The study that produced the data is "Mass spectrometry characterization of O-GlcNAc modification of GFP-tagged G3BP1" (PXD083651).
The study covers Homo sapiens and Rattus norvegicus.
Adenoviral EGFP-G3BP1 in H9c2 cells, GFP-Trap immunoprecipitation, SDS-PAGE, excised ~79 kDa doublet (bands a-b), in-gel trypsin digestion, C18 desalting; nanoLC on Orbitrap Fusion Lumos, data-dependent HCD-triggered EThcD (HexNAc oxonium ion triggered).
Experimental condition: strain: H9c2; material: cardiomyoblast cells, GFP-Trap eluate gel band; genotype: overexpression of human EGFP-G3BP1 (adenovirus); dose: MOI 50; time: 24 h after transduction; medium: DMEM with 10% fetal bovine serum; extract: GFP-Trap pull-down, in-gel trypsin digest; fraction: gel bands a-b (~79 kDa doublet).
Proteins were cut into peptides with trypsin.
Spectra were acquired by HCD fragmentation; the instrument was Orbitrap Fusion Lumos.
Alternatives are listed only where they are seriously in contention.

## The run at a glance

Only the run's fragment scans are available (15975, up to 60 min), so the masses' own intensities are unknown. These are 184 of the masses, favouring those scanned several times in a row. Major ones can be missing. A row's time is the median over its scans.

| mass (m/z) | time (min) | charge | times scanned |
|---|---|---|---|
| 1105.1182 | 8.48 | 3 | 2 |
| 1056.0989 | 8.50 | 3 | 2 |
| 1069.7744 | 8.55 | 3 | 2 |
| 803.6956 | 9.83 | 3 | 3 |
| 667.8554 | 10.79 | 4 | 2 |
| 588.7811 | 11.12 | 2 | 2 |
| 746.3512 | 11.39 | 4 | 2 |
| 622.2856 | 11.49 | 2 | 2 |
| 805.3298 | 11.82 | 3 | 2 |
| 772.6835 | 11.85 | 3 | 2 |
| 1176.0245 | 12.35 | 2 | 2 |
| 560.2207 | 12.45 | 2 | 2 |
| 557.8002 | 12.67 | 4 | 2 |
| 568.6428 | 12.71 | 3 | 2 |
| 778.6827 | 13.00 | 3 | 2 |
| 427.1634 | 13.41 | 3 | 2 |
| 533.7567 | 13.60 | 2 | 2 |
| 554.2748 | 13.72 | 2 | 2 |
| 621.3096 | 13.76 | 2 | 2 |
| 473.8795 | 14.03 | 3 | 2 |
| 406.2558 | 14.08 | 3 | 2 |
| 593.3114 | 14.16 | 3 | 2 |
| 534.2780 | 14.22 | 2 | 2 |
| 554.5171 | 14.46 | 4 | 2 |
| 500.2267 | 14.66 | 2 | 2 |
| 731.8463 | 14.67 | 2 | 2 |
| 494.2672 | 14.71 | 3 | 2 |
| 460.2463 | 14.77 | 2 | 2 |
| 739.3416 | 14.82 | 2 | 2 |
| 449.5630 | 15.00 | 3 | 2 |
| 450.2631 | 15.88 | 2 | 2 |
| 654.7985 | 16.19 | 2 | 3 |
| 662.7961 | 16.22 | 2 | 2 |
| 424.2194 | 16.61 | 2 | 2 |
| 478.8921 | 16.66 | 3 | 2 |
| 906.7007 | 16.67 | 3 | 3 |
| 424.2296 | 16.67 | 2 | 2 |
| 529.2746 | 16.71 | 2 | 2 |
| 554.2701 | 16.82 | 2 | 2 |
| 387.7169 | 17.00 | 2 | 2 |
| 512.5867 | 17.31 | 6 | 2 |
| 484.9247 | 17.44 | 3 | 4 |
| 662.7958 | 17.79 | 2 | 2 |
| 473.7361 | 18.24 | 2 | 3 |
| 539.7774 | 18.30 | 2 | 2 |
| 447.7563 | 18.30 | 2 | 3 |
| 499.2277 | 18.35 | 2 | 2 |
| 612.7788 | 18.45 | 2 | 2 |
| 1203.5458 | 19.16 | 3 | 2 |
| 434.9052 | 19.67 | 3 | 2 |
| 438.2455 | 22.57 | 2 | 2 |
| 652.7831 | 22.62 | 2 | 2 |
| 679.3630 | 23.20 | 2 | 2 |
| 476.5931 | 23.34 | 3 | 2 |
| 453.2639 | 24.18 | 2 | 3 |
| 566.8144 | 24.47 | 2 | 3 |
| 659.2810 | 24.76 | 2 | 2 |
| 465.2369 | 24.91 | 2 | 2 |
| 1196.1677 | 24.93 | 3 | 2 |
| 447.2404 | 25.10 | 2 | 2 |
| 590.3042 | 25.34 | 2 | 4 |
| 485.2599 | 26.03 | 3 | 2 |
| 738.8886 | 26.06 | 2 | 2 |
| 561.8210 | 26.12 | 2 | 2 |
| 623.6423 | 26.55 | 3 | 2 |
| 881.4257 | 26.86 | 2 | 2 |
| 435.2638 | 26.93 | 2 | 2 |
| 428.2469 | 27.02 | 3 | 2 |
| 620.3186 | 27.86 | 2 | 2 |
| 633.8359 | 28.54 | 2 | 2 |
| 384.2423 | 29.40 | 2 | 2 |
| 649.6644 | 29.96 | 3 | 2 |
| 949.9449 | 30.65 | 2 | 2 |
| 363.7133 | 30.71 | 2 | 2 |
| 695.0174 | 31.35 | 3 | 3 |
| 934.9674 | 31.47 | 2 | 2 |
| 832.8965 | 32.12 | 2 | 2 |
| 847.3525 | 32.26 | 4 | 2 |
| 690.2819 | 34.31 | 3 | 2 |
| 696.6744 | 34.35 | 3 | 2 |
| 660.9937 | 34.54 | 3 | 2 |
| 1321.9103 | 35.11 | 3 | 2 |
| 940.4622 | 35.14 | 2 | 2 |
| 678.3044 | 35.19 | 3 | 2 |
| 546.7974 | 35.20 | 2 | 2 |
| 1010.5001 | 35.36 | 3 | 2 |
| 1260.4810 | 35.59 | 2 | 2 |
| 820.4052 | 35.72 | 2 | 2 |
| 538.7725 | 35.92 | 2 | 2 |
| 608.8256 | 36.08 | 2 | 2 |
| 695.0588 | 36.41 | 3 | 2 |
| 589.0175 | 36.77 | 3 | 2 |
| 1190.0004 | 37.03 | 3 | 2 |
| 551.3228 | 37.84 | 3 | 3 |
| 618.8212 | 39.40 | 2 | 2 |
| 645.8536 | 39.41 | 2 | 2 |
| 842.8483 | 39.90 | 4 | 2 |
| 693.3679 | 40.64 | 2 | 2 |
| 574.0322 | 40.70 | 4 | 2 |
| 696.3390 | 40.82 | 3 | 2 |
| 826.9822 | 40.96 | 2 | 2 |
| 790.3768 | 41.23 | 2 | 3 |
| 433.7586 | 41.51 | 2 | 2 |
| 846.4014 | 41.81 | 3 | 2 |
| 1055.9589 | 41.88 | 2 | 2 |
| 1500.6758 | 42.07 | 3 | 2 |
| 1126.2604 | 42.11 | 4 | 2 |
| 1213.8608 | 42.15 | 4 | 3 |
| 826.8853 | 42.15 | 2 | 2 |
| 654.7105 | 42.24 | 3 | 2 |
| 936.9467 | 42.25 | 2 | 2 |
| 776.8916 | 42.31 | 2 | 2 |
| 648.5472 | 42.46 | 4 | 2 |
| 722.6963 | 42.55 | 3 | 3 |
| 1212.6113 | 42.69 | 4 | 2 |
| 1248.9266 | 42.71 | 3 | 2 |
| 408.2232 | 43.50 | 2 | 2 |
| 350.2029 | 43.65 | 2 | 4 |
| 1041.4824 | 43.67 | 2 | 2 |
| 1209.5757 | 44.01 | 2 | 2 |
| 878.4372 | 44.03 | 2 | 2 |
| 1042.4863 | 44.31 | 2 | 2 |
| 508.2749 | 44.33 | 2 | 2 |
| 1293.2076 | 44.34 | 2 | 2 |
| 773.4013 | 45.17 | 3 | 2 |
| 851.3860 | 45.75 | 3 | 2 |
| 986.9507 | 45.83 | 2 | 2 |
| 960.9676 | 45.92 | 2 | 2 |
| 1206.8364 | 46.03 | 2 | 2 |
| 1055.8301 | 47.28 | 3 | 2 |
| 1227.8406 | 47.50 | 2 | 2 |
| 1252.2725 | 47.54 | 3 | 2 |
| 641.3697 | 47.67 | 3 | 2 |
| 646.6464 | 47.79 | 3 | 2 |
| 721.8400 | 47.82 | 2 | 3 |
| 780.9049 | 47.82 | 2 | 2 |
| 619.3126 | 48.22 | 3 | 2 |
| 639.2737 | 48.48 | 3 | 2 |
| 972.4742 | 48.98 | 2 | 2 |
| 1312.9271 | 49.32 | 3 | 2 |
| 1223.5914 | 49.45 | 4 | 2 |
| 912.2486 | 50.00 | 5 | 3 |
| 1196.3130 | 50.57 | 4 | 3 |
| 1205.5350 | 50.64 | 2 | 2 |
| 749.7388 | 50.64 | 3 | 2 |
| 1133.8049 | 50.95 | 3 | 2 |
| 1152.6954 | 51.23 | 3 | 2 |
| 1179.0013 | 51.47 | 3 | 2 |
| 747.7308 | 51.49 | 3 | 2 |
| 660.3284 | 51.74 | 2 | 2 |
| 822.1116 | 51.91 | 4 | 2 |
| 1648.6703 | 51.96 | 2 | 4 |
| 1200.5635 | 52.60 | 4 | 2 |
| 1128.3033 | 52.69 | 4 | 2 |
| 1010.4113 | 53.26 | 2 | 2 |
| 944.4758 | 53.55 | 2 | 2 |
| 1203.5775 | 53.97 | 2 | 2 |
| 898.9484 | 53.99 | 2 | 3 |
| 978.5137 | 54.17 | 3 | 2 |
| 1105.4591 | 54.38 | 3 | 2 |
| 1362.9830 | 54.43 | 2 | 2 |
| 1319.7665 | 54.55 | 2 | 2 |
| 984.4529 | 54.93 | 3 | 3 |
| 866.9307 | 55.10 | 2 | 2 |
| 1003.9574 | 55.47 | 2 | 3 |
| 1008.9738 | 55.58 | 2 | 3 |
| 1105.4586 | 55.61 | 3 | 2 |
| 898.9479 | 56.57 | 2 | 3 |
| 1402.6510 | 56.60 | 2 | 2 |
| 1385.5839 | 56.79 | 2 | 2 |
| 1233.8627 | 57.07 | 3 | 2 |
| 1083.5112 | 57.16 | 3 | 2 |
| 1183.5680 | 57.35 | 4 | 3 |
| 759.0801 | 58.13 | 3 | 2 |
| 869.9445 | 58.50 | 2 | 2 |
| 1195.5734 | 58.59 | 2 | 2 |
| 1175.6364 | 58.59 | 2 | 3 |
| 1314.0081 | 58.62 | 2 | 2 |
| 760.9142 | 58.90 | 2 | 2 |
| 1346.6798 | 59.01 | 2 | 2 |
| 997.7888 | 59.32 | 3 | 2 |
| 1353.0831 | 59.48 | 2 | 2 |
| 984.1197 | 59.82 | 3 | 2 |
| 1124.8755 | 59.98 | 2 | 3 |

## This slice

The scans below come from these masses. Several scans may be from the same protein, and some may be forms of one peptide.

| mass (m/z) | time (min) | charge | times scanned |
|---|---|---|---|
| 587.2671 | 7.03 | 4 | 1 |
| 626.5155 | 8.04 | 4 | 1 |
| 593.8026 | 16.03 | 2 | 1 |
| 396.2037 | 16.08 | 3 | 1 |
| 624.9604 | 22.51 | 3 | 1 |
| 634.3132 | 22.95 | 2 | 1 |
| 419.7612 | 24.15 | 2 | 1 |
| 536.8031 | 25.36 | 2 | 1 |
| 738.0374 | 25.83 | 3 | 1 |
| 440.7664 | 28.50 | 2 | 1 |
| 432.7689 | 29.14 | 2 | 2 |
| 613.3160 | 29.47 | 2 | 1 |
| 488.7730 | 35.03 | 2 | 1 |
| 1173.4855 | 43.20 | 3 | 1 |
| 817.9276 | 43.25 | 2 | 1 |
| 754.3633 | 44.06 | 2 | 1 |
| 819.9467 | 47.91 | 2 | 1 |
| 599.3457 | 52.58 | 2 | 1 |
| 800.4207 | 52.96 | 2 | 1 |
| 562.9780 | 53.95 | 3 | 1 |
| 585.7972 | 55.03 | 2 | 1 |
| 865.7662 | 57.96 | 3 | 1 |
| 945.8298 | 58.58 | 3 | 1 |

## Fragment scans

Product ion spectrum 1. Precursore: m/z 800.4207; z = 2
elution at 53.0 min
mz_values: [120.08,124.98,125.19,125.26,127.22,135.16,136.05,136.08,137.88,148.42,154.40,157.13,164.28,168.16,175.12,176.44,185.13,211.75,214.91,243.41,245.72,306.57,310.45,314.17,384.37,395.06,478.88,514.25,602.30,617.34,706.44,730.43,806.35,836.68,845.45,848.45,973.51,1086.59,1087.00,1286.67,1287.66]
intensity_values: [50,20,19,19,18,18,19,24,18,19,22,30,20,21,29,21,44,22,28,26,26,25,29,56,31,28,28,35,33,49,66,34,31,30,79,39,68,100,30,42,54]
Fragment matches: y1 +R 175.12; y5 617.34; y6 +L 730.43; y7 +D 845.45; y8 +Q 973.51; y9 +L 1086.59; y11 +AE 1286.67; b2 +AL 185.13; b3 +E 314.17; b5 +AE 514.25; a2 157.13; y11 iso1 1287.66
Ranked matches:
#1 ALEAELQDLSNQLR, probability 0.99
Protein: Tetratricopeptide repeat protein 27 (Ttc27, D3ZTG2, Rattus norvegicus)

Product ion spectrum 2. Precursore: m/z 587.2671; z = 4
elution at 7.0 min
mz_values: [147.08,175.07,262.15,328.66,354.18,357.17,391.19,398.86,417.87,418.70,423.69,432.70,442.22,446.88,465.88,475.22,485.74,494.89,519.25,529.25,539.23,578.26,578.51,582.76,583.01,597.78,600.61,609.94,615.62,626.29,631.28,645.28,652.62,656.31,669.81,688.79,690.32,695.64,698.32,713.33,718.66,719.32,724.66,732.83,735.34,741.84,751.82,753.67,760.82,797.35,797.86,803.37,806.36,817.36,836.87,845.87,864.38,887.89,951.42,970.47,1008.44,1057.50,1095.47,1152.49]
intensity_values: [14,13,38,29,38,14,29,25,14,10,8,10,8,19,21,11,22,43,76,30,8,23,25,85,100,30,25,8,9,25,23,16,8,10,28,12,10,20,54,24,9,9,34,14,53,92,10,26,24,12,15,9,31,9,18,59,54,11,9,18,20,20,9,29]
Fragment matches: y2 +SR 262.15; y3 +E 391.19; y4 +Q 519.25; y5 +H 656.31; y5²⁺ 328.66; y6 +G 713.33; y6²⁺ 357.17; y8²⁺ +GL 442.22; y9 +S 970.47; y9²⁺ 485.74; y10 +S 1057.50; y10²⁺ 529.25; y11²⁺ +H 597.78; y11³⁺ 398.86; y12²⁺ +G 626.29; y12³⁺ 417.87; y13²⁺ +S 669.81; y13³⁺ 446.88; y14²⁺ +G 698.32; y14³⁺ 465.88; y15²⁺ +S 741.84; y15³⁺ 494.89; y16²⁺ +E 806.36; y17²⁺ +Y 887.89; y21³⁺ 724.66; y22³⁺ +S 753.67; b2 +SS 175.07; b5 +SRG 475.22; b7 +PY 735.34; b8 +E 864.38; b8²⁺ 432.70; b9 +S 951.42; b10 +G 1008.44; b11 +S 1095.47; b12 +G 1152.49; b13²⁺ +H 645.28; b14²⁺ +S 688.79; b16²⁺ +SG 760.82; b17²⁺ +L 817.36; b18²⁺ +G 845.87; b19³⁺ +H 609.94; b20³⁺ +Q 652.62; b21³⁺ +E 695.64; y15-H2O²⁺ 732.83; y16-H2O²⁺ 797.35; b8-H2O²⁺ 423.69; b11-H2O²⁺ 539.23; b16-H2O²⁺ 751.82; b18-H2O²⁺ 836.87; a2 147.08; p-H2O⁴⁺ 582.76; p-NH3⁴⁺ 583.01; y16-H2O²⁺ iso1 797.86
Ranked matches:
#1 SSSRGPYESGSGHSSGLGHQESR, probability 0.99
Protein: Hornerin (HRNR, Q86YZ3, Homo sapiens), a common contaminant

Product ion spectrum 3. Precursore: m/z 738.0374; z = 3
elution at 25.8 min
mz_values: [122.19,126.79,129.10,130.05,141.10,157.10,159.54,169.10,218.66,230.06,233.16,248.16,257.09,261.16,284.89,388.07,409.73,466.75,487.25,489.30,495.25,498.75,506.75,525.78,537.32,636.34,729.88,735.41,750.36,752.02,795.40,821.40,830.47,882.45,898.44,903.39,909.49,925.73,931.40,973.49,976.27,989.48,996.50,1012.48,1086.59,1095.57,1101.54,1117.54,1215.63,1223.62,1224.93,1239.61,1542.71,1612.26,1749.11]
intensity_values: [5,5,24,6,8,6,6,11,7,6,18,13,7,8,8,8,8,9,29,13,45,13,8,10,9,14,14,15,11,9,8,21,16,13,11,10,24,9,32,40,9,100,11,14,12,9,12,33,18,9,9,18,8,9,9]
Fragment matches: y7 750.36; y8 +A 821.40; y10 +PA 989.48; y10²⁺ 495.25; y12 +GA 1117.54; b7 636.34; b8 +V 735.41; b9 +M[+15.9949] 882.45; b10 +N 996.50; b10²⁺ 498.75; b11 +V 1095.57; b13 +GA 1223.62
Ranked matches:
#1 GGLHTVAVM[+15.9949]NVGAPAAGM[+31.9898]NAAVR, probability 0.35
Protein: ATP-dependent 6-phosphofructokinase, muscle type (Pfkm, P47858, Rattus norvegicus), if the peptide is right

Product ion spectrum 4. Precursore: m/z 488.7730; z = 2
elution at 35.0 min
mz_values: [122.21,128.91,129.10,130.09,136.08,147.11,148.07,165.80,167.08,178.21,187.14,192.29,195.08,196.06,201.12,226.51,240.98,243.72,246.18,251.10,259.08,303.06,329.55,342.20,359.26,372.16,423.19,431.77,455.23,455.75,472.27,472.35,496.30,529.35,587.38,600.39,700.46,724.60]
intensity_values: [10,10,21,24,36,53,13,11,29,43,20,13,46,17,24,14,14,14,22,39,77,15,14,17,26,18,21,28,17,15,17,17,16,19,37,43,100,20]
Fragment matches: y1 +K 147.11; y2 +V 246.18; y3 +L 359.26; y4 +I 472.35; y5 +D 587.38; y6 +L 700.46; y1-H2O 129.10; y1-NH3 130.09; b2-H2O 259.08; b3-H2O 372.16; internal-LDI 342.20
Ranked matches:
#1 EM[+15.9949]LDILVK, probability 0.99
Protein: Rho GTPase-activating protein 10 (Arhgap10, A6IYL0, Rattus norvegicus)

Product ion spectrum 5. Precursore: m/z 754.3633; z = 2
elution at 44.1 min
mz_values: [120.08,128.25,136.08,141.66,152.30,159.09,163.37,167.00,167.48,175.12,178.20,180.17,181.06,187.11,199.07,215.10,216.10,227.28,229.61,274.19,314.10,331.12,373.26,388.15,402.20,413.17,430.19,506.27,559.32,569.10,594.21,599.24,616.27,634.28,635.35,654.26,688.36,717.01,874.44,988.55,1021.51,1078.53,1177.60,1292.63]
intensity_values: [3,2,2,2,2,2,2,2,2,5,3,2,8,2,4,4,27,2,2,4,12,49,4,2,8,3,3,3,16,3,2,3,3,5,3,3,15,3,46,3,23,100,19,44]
Fragment matches: y1 +R 175.12; y2 +V 274.19; y3 +V 373.26; y5 +GE 559.32; y6 +E 688.36; y7 +W 874.44; y8 +F 1021.51; y9 +G 1078.53; y10 +V 1177.60; y11 +D 1292.63; b2 +SQ 216.10; b3 +D 331.12; b4 +V 430.19; b6 +GF 634.28; b2-NH3 199.07; b3-NH3 314.10; b4-NH3 413.17; b6-H2O 616.27; a4 402.20; internal-DV-CO 187.11; internal-DV 215.10; F immonium 120.08; W immonium 159.09
Ranked matches:
#1 SQDVGFWEGEVVR, probability 0.99
Protein: LIM domain and actin-binding protein 1 (Lima1, F1LR10, Rattus norvegicus)

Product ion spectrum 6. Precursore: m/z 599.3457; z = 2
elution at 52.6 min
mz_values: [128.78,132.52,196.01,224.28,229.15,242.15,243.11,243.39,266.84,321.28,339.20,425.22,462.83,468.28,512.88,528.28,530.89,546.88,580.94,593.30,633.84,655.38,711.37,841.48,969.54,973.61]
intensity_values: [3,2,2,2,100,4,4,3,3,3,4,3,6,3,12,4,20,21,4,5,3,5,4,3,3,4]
Fragment matches: nothing assigned
Ranked matches: none found

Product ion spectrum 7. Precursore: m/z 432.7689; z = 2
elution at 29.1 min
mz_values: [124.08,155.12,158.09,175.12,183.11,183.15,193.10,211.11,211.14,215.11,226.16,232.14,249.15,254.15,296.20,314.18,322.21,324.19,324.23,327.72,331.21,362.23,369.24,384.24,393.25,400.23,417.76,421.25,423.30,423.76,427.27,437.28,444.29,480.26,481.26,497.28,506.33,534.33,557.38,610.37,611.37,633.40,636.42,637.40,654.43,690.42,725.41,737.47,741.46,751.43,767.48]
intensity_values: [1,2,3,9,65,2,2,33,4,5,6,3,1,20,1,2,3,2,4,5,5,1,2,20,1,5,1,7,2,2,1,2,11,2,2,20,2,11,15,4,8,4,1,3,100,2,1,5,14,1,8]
Fragment matches: y1 +R 175.12; y5 557.38; y6 +P 654.43; y6²⁺ 327.72; y7 +S 741.46; b1 +[+26.0157]-P 124.08; b2 +S 211.11; b7 690.42; y1-NH3 158.09; y6-NH3 637.40; y7-H2O²⁺ 362.23; b2-H2O 193.10; a2 183.11; p-H2O²⁺ 423.76; internal-PVG 254.15
Ranked matches:
#1 [+26.0157]-PSPVGLLR, probability 0.65
Protein: Isoform 1 of Protein SSUH2 homolog (SSUH2, Q9Y2M2-1, Homo sapiens), if the peptide is right

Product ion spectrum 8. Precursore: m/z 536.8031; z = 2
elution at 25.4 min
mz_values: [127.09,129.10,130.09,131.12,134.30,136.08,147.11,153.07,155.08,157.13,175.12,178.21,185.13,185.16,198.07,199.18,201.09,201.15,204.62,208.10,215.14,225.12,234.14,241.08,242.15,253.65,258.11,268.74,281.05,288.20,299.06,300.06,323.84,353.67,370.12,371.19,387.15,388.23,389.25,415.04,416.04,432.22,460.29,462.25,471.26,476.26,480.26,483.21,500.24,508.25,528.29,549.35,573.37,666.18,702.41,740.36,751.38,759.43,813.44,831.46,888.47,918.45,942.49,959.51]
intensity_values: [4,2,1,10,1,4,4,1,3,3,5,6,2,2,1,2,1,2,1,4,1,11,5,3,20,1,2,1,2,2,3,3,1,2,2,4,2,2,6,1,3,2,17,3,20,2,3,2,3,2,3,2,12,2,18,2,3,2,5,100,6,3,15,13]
Fragment matches: y1 +R 175.12; y2 +L 288.20; y3 +T 389.25; y4 +A 460.29; y5 +L 573.37; y6 +E 702.41; y7 +E 831.46; y8 +Q 959.51; y8²⁺ 480.26; b2 +IQ 242.15; b3 +E 371.19; b4 +E 500.24; y7-H2O 813.44; y8-NH3 942.49; y8-H2O²⁺ 471.26; b2-NH3 225.12; b4-NH3 483.21; p-NH3²⁺ 528.29; internal-LA-CO 157.13; internal-LA 185.13; internal-TL 215.14; internal-QE 258.11; internal-QEE 387.15
Ranked matches:
#1 IQEELATLR, probability 0.99
Protein: Similar to SUN2 (Predicted), isoform CRA_a (Sun2, A6HST7, Rattus norvegicus)

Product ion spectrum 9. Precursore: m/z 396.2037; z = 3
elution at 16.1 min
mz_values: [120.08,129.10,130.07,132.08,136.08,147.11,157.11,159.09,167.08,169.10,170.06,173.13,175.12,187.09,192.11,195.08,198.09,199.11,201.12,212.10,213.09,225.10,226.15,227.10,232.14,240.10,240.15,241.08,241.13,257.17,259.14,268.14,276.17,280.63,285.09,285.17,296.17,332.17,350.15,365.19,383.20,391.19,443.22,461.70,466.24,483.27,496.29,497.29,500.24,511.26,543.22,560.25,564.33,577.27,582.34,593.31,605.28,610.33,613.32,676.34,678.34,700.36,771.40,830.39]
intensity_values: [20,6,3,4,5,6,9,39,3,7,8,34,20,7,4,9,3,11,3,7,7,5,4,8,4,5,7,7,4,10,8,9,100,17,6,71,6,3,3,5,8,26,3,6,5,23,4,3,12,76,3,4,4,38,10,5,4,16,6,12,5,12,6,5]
Fragment matches: y1 +R 175.12; y2 +T 276.17; y3 +D 391.19; y4 +W 577.27; y5 +V 676.34; b2 +RQ 285.17; b4 +PE 511.26; b5 +V 610.33; y1-H2O 157.11; y2-NH3 259.14; y4-NH3 560.25; y4-NH3²⁺ 280.63; b2-NH3 268.14; b3-NH3 365.19; b5-NH3 593.31; a2 257.17; a4 483.27; a5 582.34; internal-PE-CO 199.11; internal-PE 227.10; W immonium 159.09
Ranked matches:
#1 RQPEVWDTR, probability 0.99
Protein: Similar to SUN2 (Predicted), isoform CRA_a (Sun2, A6HST7, Rattus norvegicus)

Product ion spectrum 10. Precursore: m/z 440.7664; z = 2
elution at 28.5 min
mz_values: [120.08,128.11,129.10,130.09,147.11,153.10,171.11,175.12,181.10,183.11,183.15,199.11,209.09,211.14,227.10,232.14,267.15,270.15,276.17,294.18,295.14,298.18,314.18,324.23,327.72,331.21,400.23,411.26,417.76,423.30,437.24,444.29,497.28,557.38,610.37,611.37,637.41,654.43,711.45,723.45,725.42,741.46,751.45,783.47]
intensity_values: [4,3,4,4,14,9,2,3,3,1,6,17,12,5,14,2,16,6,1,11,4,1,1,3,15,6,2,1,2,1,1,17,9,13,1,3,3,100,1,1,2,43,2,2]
Fragment matches: y1 +R 175.12; y5 557.38; y6 +P 654.43; y6²⁺ 327.72; y7 +S 741.46; b2 +[+42.0106]-PS 227.10; y6-NH3 637.41; y7-H2O 723.45; b2-H2O 209.09; a2 199.11; internal-GL 171.11
Ranked matches:
#1 [+42.0106]-PSPVGLLR, probability 0.95
Protein: Isoform 1 of Protein SSUH2 homolog (SSUH2, Q9Y2M2-1, Homo sapiens)

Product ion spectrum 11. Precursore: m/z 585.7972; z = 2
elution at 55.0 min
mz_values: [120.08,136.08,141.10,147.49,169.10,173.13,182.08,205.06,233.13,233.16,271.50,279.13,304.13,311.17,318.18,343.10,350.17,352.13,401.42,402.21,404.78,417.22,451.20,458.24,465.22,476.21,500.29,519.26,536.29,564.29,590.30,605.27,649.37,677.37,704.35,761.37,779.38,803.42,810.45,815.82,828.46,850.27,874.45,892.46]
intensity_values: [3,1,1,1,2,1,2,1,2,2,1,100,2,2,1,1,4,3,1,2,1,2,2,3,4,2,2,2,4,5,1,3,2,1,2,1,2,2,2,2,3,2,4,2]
Fragment matches: y1 +Y 182.08; y2 +P 279.13; y3 +A 350.17; b3 +LFG 318.18; b4 +M[+15.9949] 465.22; b5 +V 564.29; b6 +L 677.37; b9 +GSA 892.46; y5-H2O 476.21; b5-CH4SO 500.29; b8-H2O 803.42; b9-CH4SO 828.46; b9-H2O 874.45; a2 233.16; a5 536.29; a6 649.37; internal-AP-CO 141.10; internal-AP 169.10; internal-GM[+15.9949] 205.06; internal-GM[+15.9949]V 304.13; internal-FGM[+15.9949] 352.13; internal-GM[+15.9949]VL 417.22; internal-FGM[+15.9949]V 451.20; F immonium 120.08; Y immonium 136.08
Ranked matches:
#1 LFGM[+15.9949]VLGSAPY, probability 0.99
Protein: MICOS complex subunit Mic60 (Immt, Q3KR86, Rattus norvegicus)

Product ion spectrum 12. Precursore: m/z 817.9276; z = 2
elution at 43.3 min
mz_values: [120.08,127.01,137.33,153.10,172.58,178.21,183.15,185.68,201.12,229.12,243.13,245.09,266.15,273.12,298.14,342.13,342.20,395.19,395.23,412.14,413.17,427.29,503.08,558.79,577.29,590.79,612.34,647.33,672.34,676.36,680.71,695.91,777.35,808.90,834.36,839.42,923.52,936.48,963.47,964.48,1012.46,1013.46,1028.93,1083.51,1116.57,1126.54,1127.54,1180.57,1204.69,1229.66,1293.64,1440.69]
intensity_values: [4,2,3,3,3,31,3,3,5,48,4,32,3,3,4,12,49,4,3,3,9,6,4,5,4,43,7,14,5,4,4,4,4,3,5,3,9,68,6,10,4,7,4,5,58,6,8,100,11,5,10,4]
Fragment matches: y5 577.29; y6 +V 676.36; y7 +Y 839.42; y8 +P 936.48; y9 +M[+15.9949] 1083.51; y10 +P 1180.57; y10²⁺ 590.79; y11 +L 1293.64; y11²⁺ 647.33; b2 +VE 229.12; b3 +I 342.20; y10-CH4SO 1116.57; y10-CH4SO²⁺ 558.79; a2 201.12; internal-EI 243.13; internal-PM[+15.9949] 245.09
Ranked matches:
#1 VEILPM[+15.9949]PYVTEATR, probability 0.99
Protein: Chondroitin sulfate glucuronyltransferase (CHPF2, Q9P2E5, Homo sapiens)

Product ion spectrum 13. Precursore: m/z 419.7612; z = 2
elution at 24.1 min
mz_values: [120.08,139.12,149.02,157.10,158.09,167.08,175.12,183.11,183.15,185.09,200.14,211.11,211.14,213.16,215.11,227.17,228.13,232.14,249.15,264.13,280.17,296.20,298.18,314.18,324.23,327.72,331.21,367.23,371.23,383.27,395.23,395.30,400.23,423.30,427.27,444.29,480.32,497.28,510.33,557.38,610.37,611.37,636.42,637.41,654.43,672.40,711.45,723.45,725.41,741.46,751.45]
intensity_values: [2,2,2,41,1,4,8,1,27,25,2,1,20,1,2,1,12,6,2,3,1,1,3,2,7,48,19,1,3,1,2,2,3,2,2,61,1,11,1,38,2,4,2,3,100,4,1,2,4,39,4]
Fragment matches: y1 +R 175.12; y2 +G 232.14; y3 +V 331.21; y4 +L 444.29; y5 +L 557.38; y6 +P 654.43; y6²⁺ 327.72; y7 +S 741.46; y7²⁺ 371.23; b2 +PS 185.09; b4 +PL 395.23; y1-NH3 158.09; y2-NH3 215.11; y3-NH3 314.18; y4-NH3 427.27; y6-NH3 637.41; y7-H2O 723.45; b2-H2O 167.08; b3-H2O 264.13; a2 157.10; a4 367.23; internal-PL-CO 183.15; internal-PL 211.14; internal-LV 213.16; internal-LL 227.17; internal-SPL-H2O 280.17; internal-SPL 298.18; internal-PLL 324.23; internal-LLVG 383.27; internal-PLLV 423.30; internal-PLLVG 480.32
Ranked matches:
#1 PSPLLVGR, probability 0.90
Protein: Ras GTPase-activating protein-binding protein 1 (G3BP1, Q13283, Homo sapiens) (or a close relative)

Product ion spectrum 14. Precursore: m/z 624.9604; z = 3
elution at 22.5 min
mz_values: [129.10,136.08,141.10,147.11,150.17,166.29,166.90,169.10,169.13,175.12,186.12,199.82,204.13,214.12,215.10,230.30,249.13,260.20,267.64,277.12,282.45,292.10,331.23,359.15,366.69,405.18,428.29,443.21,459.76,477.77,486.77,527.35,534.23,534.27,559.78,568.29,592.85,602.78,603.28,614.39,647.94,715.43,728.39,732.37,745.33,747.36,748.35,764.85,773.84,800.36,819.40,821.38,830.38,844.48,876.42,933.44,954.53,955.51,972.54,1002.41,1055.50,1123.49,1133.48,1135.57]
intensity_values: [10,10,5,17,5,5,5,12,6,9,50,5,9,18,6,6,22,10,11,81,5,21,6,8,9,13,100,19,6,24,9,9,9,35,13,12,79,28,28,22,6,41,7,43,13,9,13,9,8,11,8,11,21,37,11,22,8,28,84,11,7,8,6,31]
Fragment matches: y1 +R 175.12; y4 +PFD 534.27; y4²⁺ 267.64; y6 +PT 732.37; y6²⁺ 366.69; y7 +S 819.40; y8 +G 876.42; y9 +G 933.44; y13²⁺ 745.33; y14²⁺ +G 773.84; y15²⁺ +L 830.38; b2 +NV 214.12; y15-H2O²⁺ 821.38; b11-H2O 1123.49; a2 186.12
Ranked matches:
#1 NVLGHM[+31.9898]QQGGSPTPFDR, probability 0.85
Protein: a variant or close relative of ATP-dependent 6-phosphofructokinase, muscle type (Pfkm, P47858, Rattus norvegicus)

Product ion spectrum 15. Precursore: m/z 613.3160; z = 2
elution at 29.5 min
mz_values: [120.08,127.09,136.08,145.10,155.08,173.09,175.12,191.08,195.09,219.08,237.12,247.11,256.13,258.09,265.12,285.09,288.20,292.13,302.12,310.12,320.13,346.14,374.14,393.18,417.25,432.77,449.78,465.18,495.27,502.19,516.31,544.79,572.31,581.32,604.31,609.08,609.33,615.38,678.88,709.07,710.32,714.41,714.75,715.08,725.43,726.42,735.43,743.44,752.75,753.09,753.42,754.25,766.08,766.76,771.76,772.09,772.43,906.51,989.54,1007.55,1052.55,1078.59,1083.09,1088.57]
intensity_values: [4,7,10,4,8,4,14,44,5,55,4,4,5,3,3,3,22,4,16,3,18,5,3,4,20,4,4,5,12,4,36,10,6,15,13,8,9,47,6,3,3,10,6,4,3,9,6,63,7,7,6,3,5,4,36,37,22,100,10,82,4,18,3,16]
Fragment matches: y1 +R 175.12; y2 +L 288.20; y3 +E 417.25; y4 +V 516.31; y5 +V 615.38; y6 +Q 743.44; y7 +Y 906.51; y8 +T 1007.55; y9 +A 1078.59; b2 +M[+15.9949]A 219.08; b3 +T 320.13; b6 +YQV 710.32; y6-H2O 725.43; y6-NH3 726.42; y8-H2O 989.54; y8-H2O²⁺ 495.27; b2-CH4SO 155.08; b3-CH4SO 256.13; b3-H2O 302.12; b4-H2O 465.18; a2 191.08; a3 292.13; p-CH4SO²⁺ 581.32; p-H2O²⁺ 604.31; internal-AT-CO 145.10; internal-AT 173.09; internal-TY-CO 237.12; internal-TY-H2O 247.11; internal-TY 265.12; internal-TYQ 393.18; Y immonium 136.08
Ranked matches:
#1 M[+15.9949]ATYQVVELR, probability 0.99
Protein: Similar to SUN2 (Predicted), isoform CRA_a (Sun2, A6HST7, Rattus norvegicus)

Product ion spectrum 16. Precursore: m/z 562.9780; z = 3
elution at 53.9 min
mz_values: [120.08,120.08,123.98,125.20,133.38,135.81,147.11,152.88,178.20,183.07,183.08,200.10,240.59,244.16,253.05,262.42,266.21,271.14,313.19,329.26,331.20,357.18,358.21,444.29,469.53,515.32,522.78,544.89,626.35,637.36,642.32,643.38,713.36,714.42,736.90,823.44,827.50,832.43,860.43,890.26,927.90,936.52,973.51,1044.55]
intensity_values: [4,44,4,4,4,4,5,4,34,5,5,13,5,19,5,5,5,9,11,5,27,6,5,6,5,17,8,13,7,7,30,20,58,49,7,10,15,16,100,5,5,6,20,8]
Fragment matches: y1 +K 147.11; y2 +P 244.16; y3 +S 331.20; y4 +L 444.29; y5 +A 515.32; y6 +Q 643.38; y7 +A 714.42; y8 +L 827.50; y12²⁺ 637.36; b5 642.32; b6 +A 713.36; b6²⁺ 357.18; b7 +F 860.43; b8 +L 973.51; b9 +A 1044.55; b9²⁺ 522.78; y3-H2O 313.19; y6-NH3 626.35; a7 832.43; internal-AQ 200.10; internal-AQA 271.14; F immonium 120.08
Ranked matches:
#1 RQELDAFLAQALSPK, probability 0.99
Protein: Family with sequence similarity 120 member A (Fam120a, D4AB03, Rattus norvegicus)

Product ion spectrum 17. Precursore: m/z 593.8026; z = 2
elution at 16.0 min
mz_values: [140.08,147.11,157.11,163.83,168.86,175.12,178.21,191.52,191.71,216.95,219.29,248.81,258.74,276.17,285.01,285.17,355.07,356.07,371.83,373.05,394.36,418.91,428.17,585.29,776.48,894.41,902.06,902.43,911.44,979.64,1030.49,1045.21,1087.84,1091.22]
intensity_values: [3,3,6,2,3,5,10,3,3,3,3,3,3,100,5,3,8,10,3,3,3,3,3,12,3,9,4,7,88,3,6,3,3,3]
The same neutral mass as scan 9, at another charge and at about the same time. Recurring here: that scan's b2, y1 and y2.
Fragment matches: y1 +R 175.12; y2 +T 276.17; y7 902.43; y8 +Q 1030.49; b2 +RQ 285.17; b7 911.44; y1-H2O 157.11; b7-NH3 894.41; p-NH3²⁺ 585.29
Ranked matches:
#1 RQPEVWDTR, probability 0.98
Protein: Similar to SUN2 (Predicted), isoform CRA_a (Sun2, A6HST7, Rattus norvegicus)

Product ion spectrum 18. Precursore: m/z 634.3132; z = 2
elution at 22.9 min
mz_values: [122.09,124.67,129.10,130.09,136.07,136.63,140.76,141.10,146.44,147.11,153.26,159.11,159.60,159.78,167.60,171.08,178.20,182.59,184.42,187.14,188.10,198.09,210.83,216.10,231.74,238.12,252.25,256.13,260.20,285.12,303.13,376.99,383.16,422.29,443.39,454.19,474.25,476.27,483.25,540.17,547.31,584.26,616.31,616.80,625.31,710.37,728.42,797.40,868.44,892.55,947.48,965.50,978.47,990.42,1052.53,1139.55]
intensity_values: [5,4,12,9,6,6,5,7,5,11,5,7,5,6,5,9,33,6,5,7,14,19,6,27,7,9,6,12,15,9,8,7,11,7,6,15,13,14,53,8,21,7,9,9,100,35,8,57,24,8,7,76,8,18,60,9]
Fragment matches: y1 +K 147.11; y2 +L 260.20; y4 +SE 476.27; y5 +A 547.31; y6 +Y 710.37; y7 +S 797.40; y8 +A 868.44; y9 +P 965.50; y9²⁺ 483.25; y10 +S 1052.53; y11 +S 1139.55; b2 +QS 216.10; b3 +S 303.13; y1-H2O 129.10; y1-NH3 130.09; y9-H2O 947.48; y9-H2O²⁺ 474.25; b2-H2O 198.09; b3-H2O 285.12; b4-NH3 383.16; b5-NH3 454.19; b10-H2O 990.42; a2 188.10; p-H2O²⁺ 625.31; internal-SPA-H2O 238.12; internal-SPA 256.13; Y immonium 136.07
Ranked matches:
#1 QSSPASYASELK, probability 0.99
Protein: LIM domain and actin-binding protein 1 (Lima1, F1LR10, Rattus norvegicus)

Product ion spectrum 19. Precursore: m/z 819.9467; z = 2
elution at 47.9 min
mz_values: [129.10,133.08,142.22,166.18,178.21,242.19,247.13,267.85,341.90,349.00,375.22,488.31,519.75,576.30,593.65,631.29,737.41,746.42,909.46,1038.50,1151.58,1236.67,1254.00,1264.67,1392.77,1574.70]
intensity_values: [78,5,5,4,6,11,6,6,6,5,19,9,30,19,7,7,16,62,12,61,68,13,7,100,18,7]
Fragment matches: y2 +VE 247.13; y3 +K 375.22; y4 +L 488.31; b7 909.46; b8 +E 1038.50; b8²⁺ 519.75; b9 +I 1151.58; b9²⁺ 576.30; b10 +L 1264.67; b11 +K 1392.77; b12²⁺ +V 746.42; b12-H2O²⁺ 737.41; a10 1236.67; internal-LK 242.19
Ranked matches:
#1 NNRFYTIEILKVE, probability 0.99
Protein: Prolactin-inducible protein (PIP, P12273, Homo sapiens)

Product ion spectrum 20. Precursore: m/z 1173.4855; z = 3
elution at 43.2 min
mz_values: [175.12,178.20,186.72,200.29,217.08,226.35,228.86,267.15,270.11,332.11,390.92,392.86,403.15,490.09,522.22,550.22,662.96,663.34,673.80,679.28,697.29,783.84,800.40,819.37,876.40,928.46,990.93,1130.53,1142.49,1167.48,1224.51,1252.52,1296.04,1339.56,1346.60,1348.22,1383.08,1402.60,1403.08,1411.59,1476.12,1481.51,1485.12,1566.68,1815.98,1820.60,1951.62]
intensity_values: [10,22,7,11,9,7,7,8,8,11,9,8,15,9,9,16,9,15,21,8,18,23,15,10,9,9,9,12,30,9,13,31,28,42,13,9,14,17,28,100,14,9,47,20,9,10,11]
Fragment matches: y1 +R 175.12; y7 663.34; y8 +H 800.40; y9 +Q 928.46; y11 +SD 1130.53; y13 +TD 1346.60; y13²⁺ 673.80; y15 +GY 1566.68; y15²⁺ 783.84; y16²⁺ +A 819.37; y19²⁺ +DDL 990.93; y22²⁺ +SSE 1142.49; y24²⁺ +GY 1252.52; y25²⁺ +S 1296.04; y26²⁺ +S 1339.56; y27²⁺ +S 1383.08; y28²⁺ +G 1411.59; y29²⁺ +F 1485.12; b4 403.15; b5 +F 550.22; b6 +F 697.29; y28-NH3²⁺ 1403.08; y29-H2O²⁺ 1476.12; b3-H2O 270.11; b6-H2O 679.28; a5 522.22; p-H2O³⁺ 1167.48; internal-SE 217.08; internal-SED 332.11
Ranked matches:
#1 ASEDFFGSSSGYSSEDDLAGYTDSDQHSSGSGLR, probability 0.99
Protein: Similar to SUN2 (Predicted), isoform CRA_a (Sun2, A6HST7, Rattus norvegicus)

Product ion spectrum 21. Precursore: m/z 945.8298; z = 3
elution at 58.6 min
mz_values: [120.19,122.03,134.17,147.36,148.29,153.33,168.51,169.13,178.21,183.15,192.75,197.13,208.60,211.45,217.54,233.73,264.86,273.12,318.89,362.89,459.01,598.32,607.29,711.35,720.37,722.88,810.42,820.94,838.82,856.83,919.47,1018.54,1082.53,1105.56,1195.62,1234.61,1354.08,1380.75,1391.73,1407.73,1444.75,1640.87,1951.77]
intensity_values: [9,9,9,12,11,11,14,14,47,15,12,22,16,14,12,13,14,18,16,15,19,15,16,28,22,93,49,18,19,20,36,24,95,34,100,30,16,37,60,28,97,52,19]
Fragment matches: y5 607.29; y6 +L 720.37; y8 +QA 919.47; y9 +V 1018.54; y10 +S 1105.56; y11 +E 1234.61; y13 +PL 1444.75; y13²⁺ 722.88; y15 +PV 1640.87; y15²⁺ 820.94; b6 711.35; b7 +V 810.42; b10 +SGQ 1082.53; b11 +I 1195.62; b11²⁺ 598.32; b13 +PV 1391.73; y13-CH4SO 1380.75; b2-CH4SO 197.13; internal-SGQ 273.12
Ranked matches:
#1 M[+15.9949]LHEALVSGQIPVPLESVQALDVAM[+15.9949]R, probability 0.90
Protein: Protein argonaute-1 (AGO1, Q9UL18, Homo sapiens)

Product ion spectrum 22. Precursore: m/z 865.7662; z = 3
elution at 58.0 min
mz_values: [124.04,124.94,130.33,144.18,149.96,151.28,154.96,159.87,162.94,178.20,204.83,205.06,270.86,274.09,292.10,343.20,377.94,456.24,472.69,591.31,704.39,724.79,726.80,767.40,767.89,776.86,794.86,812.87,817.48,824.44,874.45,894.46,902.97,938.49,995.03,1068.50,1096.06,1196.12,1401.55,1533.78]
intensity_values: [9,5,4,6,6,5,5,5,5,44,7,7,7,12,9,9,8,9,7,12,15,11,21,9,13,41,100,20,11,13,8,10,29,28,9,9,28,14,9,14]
Fragment matches: y5 591.31; y6 +I 704.39; y7 +L 817.48; y14 1533.78; y14²⁺ 767.40; y16²⁺ +TL 874.45; y17²⁺ +G 902.97; y18²⁺ +A 938.49; y19²⁺ +L 995.03; y21²⁺ +SD 1096.06; y23²⁺ +SI 1196.12; b2 +GM[+15.9949] 205.06; b3 +S 292.10; y17-NH3²⁺ 894.46; b3-H2O 274.09; y14²⁺ iso1 767.89
Ranked matches:
#1 GM[+15.9949]SISDLAGTLSTDDLNALIAHAHR, probability 0.90
Protein: MICOS complex subunit Mic60 (Immt, Q3KR86, Rattus norvegicus)

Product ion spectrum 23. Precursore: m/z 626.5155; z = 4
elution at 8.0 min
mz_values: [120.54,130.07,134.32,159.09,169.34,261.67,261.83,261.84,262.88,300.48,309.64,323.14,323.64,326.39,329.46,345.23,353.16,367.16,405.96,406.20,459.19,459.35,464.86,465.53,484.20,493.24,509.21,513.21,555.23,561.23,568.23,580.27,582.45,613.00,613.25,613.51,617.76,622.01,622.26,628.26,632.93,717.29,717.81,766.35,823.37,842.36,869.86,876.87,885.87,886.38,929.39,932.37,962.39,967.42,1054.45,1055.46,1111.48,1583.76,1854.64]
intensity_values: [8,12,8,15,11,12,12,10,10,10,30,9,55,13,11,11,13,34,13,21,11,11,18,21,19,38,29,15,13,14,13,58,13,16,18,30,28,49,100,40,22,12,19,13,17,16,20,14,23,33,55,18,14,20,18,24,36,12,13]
Fragment matches: y4 406.20; y5 +S 493.24; y6 +S 580.27; y7 +W 766.35; y8 +G 823.37; y10 +GS 967.42; y11 +S 1054.45; y12 +G 1111.48; y17²⁺ 842.36; y18²⁺ +S 885.87; y19²⁺ +S 929.39; b6 509.21; b7²⁺ +H 323.64; b8²⁺ +S 367.16; b13²⁺ 628.26; b14³⁺ +H 464.86; b20²⁺ 962.39; y18-H2O²⁺ 876.87; b12-H2O²⁺ 555.23; p-H2O⁴⁺ 622.01; p-NH3⁴⁺ 622.26; W immonium 159.09; y18²⁺ iso1 886.38
Ranked matches:
#1 [+26.0157]-HGSGSGHSSSYGQHGSGSGWSSSSGR, probability 0.75
Protein: Hornerin (HRNR, Q86YZ3, Homo sapiens), a common contaminant, if the peptide is right

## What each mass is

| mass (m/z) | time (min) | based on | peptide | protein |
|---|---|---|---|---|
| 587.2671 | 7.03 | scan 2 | SSSRGPYESGSGHSSGLGHQESR | HRNR of Homo sapiens, a contaminant |
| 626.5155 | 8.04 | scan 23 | [+26.0157]-HGSGSGHSSSYGQHGSGSGWSSSSGR (uncertain) | HRNR of Homo sapiens, a contaminant, if the peptide is right |
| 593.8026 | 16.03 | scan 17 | RQPEVWDTR | Sun2 |
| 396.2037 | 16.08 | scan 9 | RQPEVWDTR | Sun2 |
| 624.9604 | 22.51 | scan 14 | NVLGHM[+31.9898]QQGGSPTPFDR | a variant or close relative of Pfkm |
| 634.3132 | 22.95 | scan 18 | QSSPASYASELK | Lima1 |
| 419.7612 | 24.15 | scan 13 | PSPLLVGR | G3BP1 (or a close relative) |
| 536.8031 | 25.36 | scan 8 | IQEELATLR | Sun2 |
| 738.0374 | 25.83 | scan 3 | GGLHTVAVM[+15.9949]NVGAPAAGM[+31.9898]NAAVR (only a guess) | Pfkm, if the peptide is right |
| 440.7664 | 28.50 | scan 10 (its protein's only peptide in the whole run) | [+42.0106]-PSPVGLLR | SSUH2 (rests on one peptide) |
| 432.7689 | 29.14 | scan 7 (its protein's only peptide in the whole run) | [+26.0157]-PSPVGLLR (uncertain) | SSUH2, if the peptide is right (rests on one peptide) |
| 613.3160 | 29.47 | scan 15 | M[+15.9949]ATYQVVELR | Sun2 |
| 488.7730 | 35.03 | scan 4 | EM[+15.9949]LDILVK | Arhgap10 |
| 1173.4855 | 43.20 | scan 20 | ASEDFFGSSSGYSSEDDLAGYTDSDQHSSGSGLR | Sun2 |
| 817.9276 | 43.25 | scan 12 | VEILPM[+15.9949]PYVTEATR | CHPF2 |
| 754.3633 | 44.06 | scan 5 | SQDVGFWEGEVVR | Lima1 |
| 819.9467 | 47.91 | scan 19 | NNRFYTIEILKVE | PIP |
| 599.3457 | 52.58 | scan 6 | unknown | - |
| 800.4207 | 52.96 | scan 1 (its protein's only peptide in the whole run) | ALEAELQDLSNQLR | Ttc27 (rests on one peptide) |
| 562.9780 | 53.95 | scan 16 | RQELDAFLAQALSPK | Fam120a |
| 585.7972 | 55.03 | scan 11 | LFGM[+15.9949]VLGSAPY | Immt |
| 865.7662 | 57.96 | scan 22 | GM[+15.9949]SISDLAGTLSTDDLNALIAHAHR | Immt |
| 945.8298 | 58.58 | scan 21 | M[+15.9949]LHEALVSGQIPVPLESVQALDVAM[+15.9949]R | AGO1 |

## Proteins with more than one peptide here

- Scans 5 and 18: 2 peptides of LIM domain and actin-binding protein 1 (Lima1, F1LR10, Rattus norvegicus). These scans cover residues 281-292 and 722-734 of its 755 residues.
- Scans 8, 9, 15, 17 and 20: 4 peptides of Similar to SUN2 (Predicted), isoform CRA_a (Sun2, A6HST7, Rattus norvegicus). These scans cover residues 133-166, 269-277, 368-376 and 697-706 of its 730 residues.
- Scans 11 and 22: 2 peptides of MICOS complex subunit Mic60 (Immt, Q3KR86, Rattus norvegicus). These scans cover residues 85-95 and 338-362 of its 609 residues.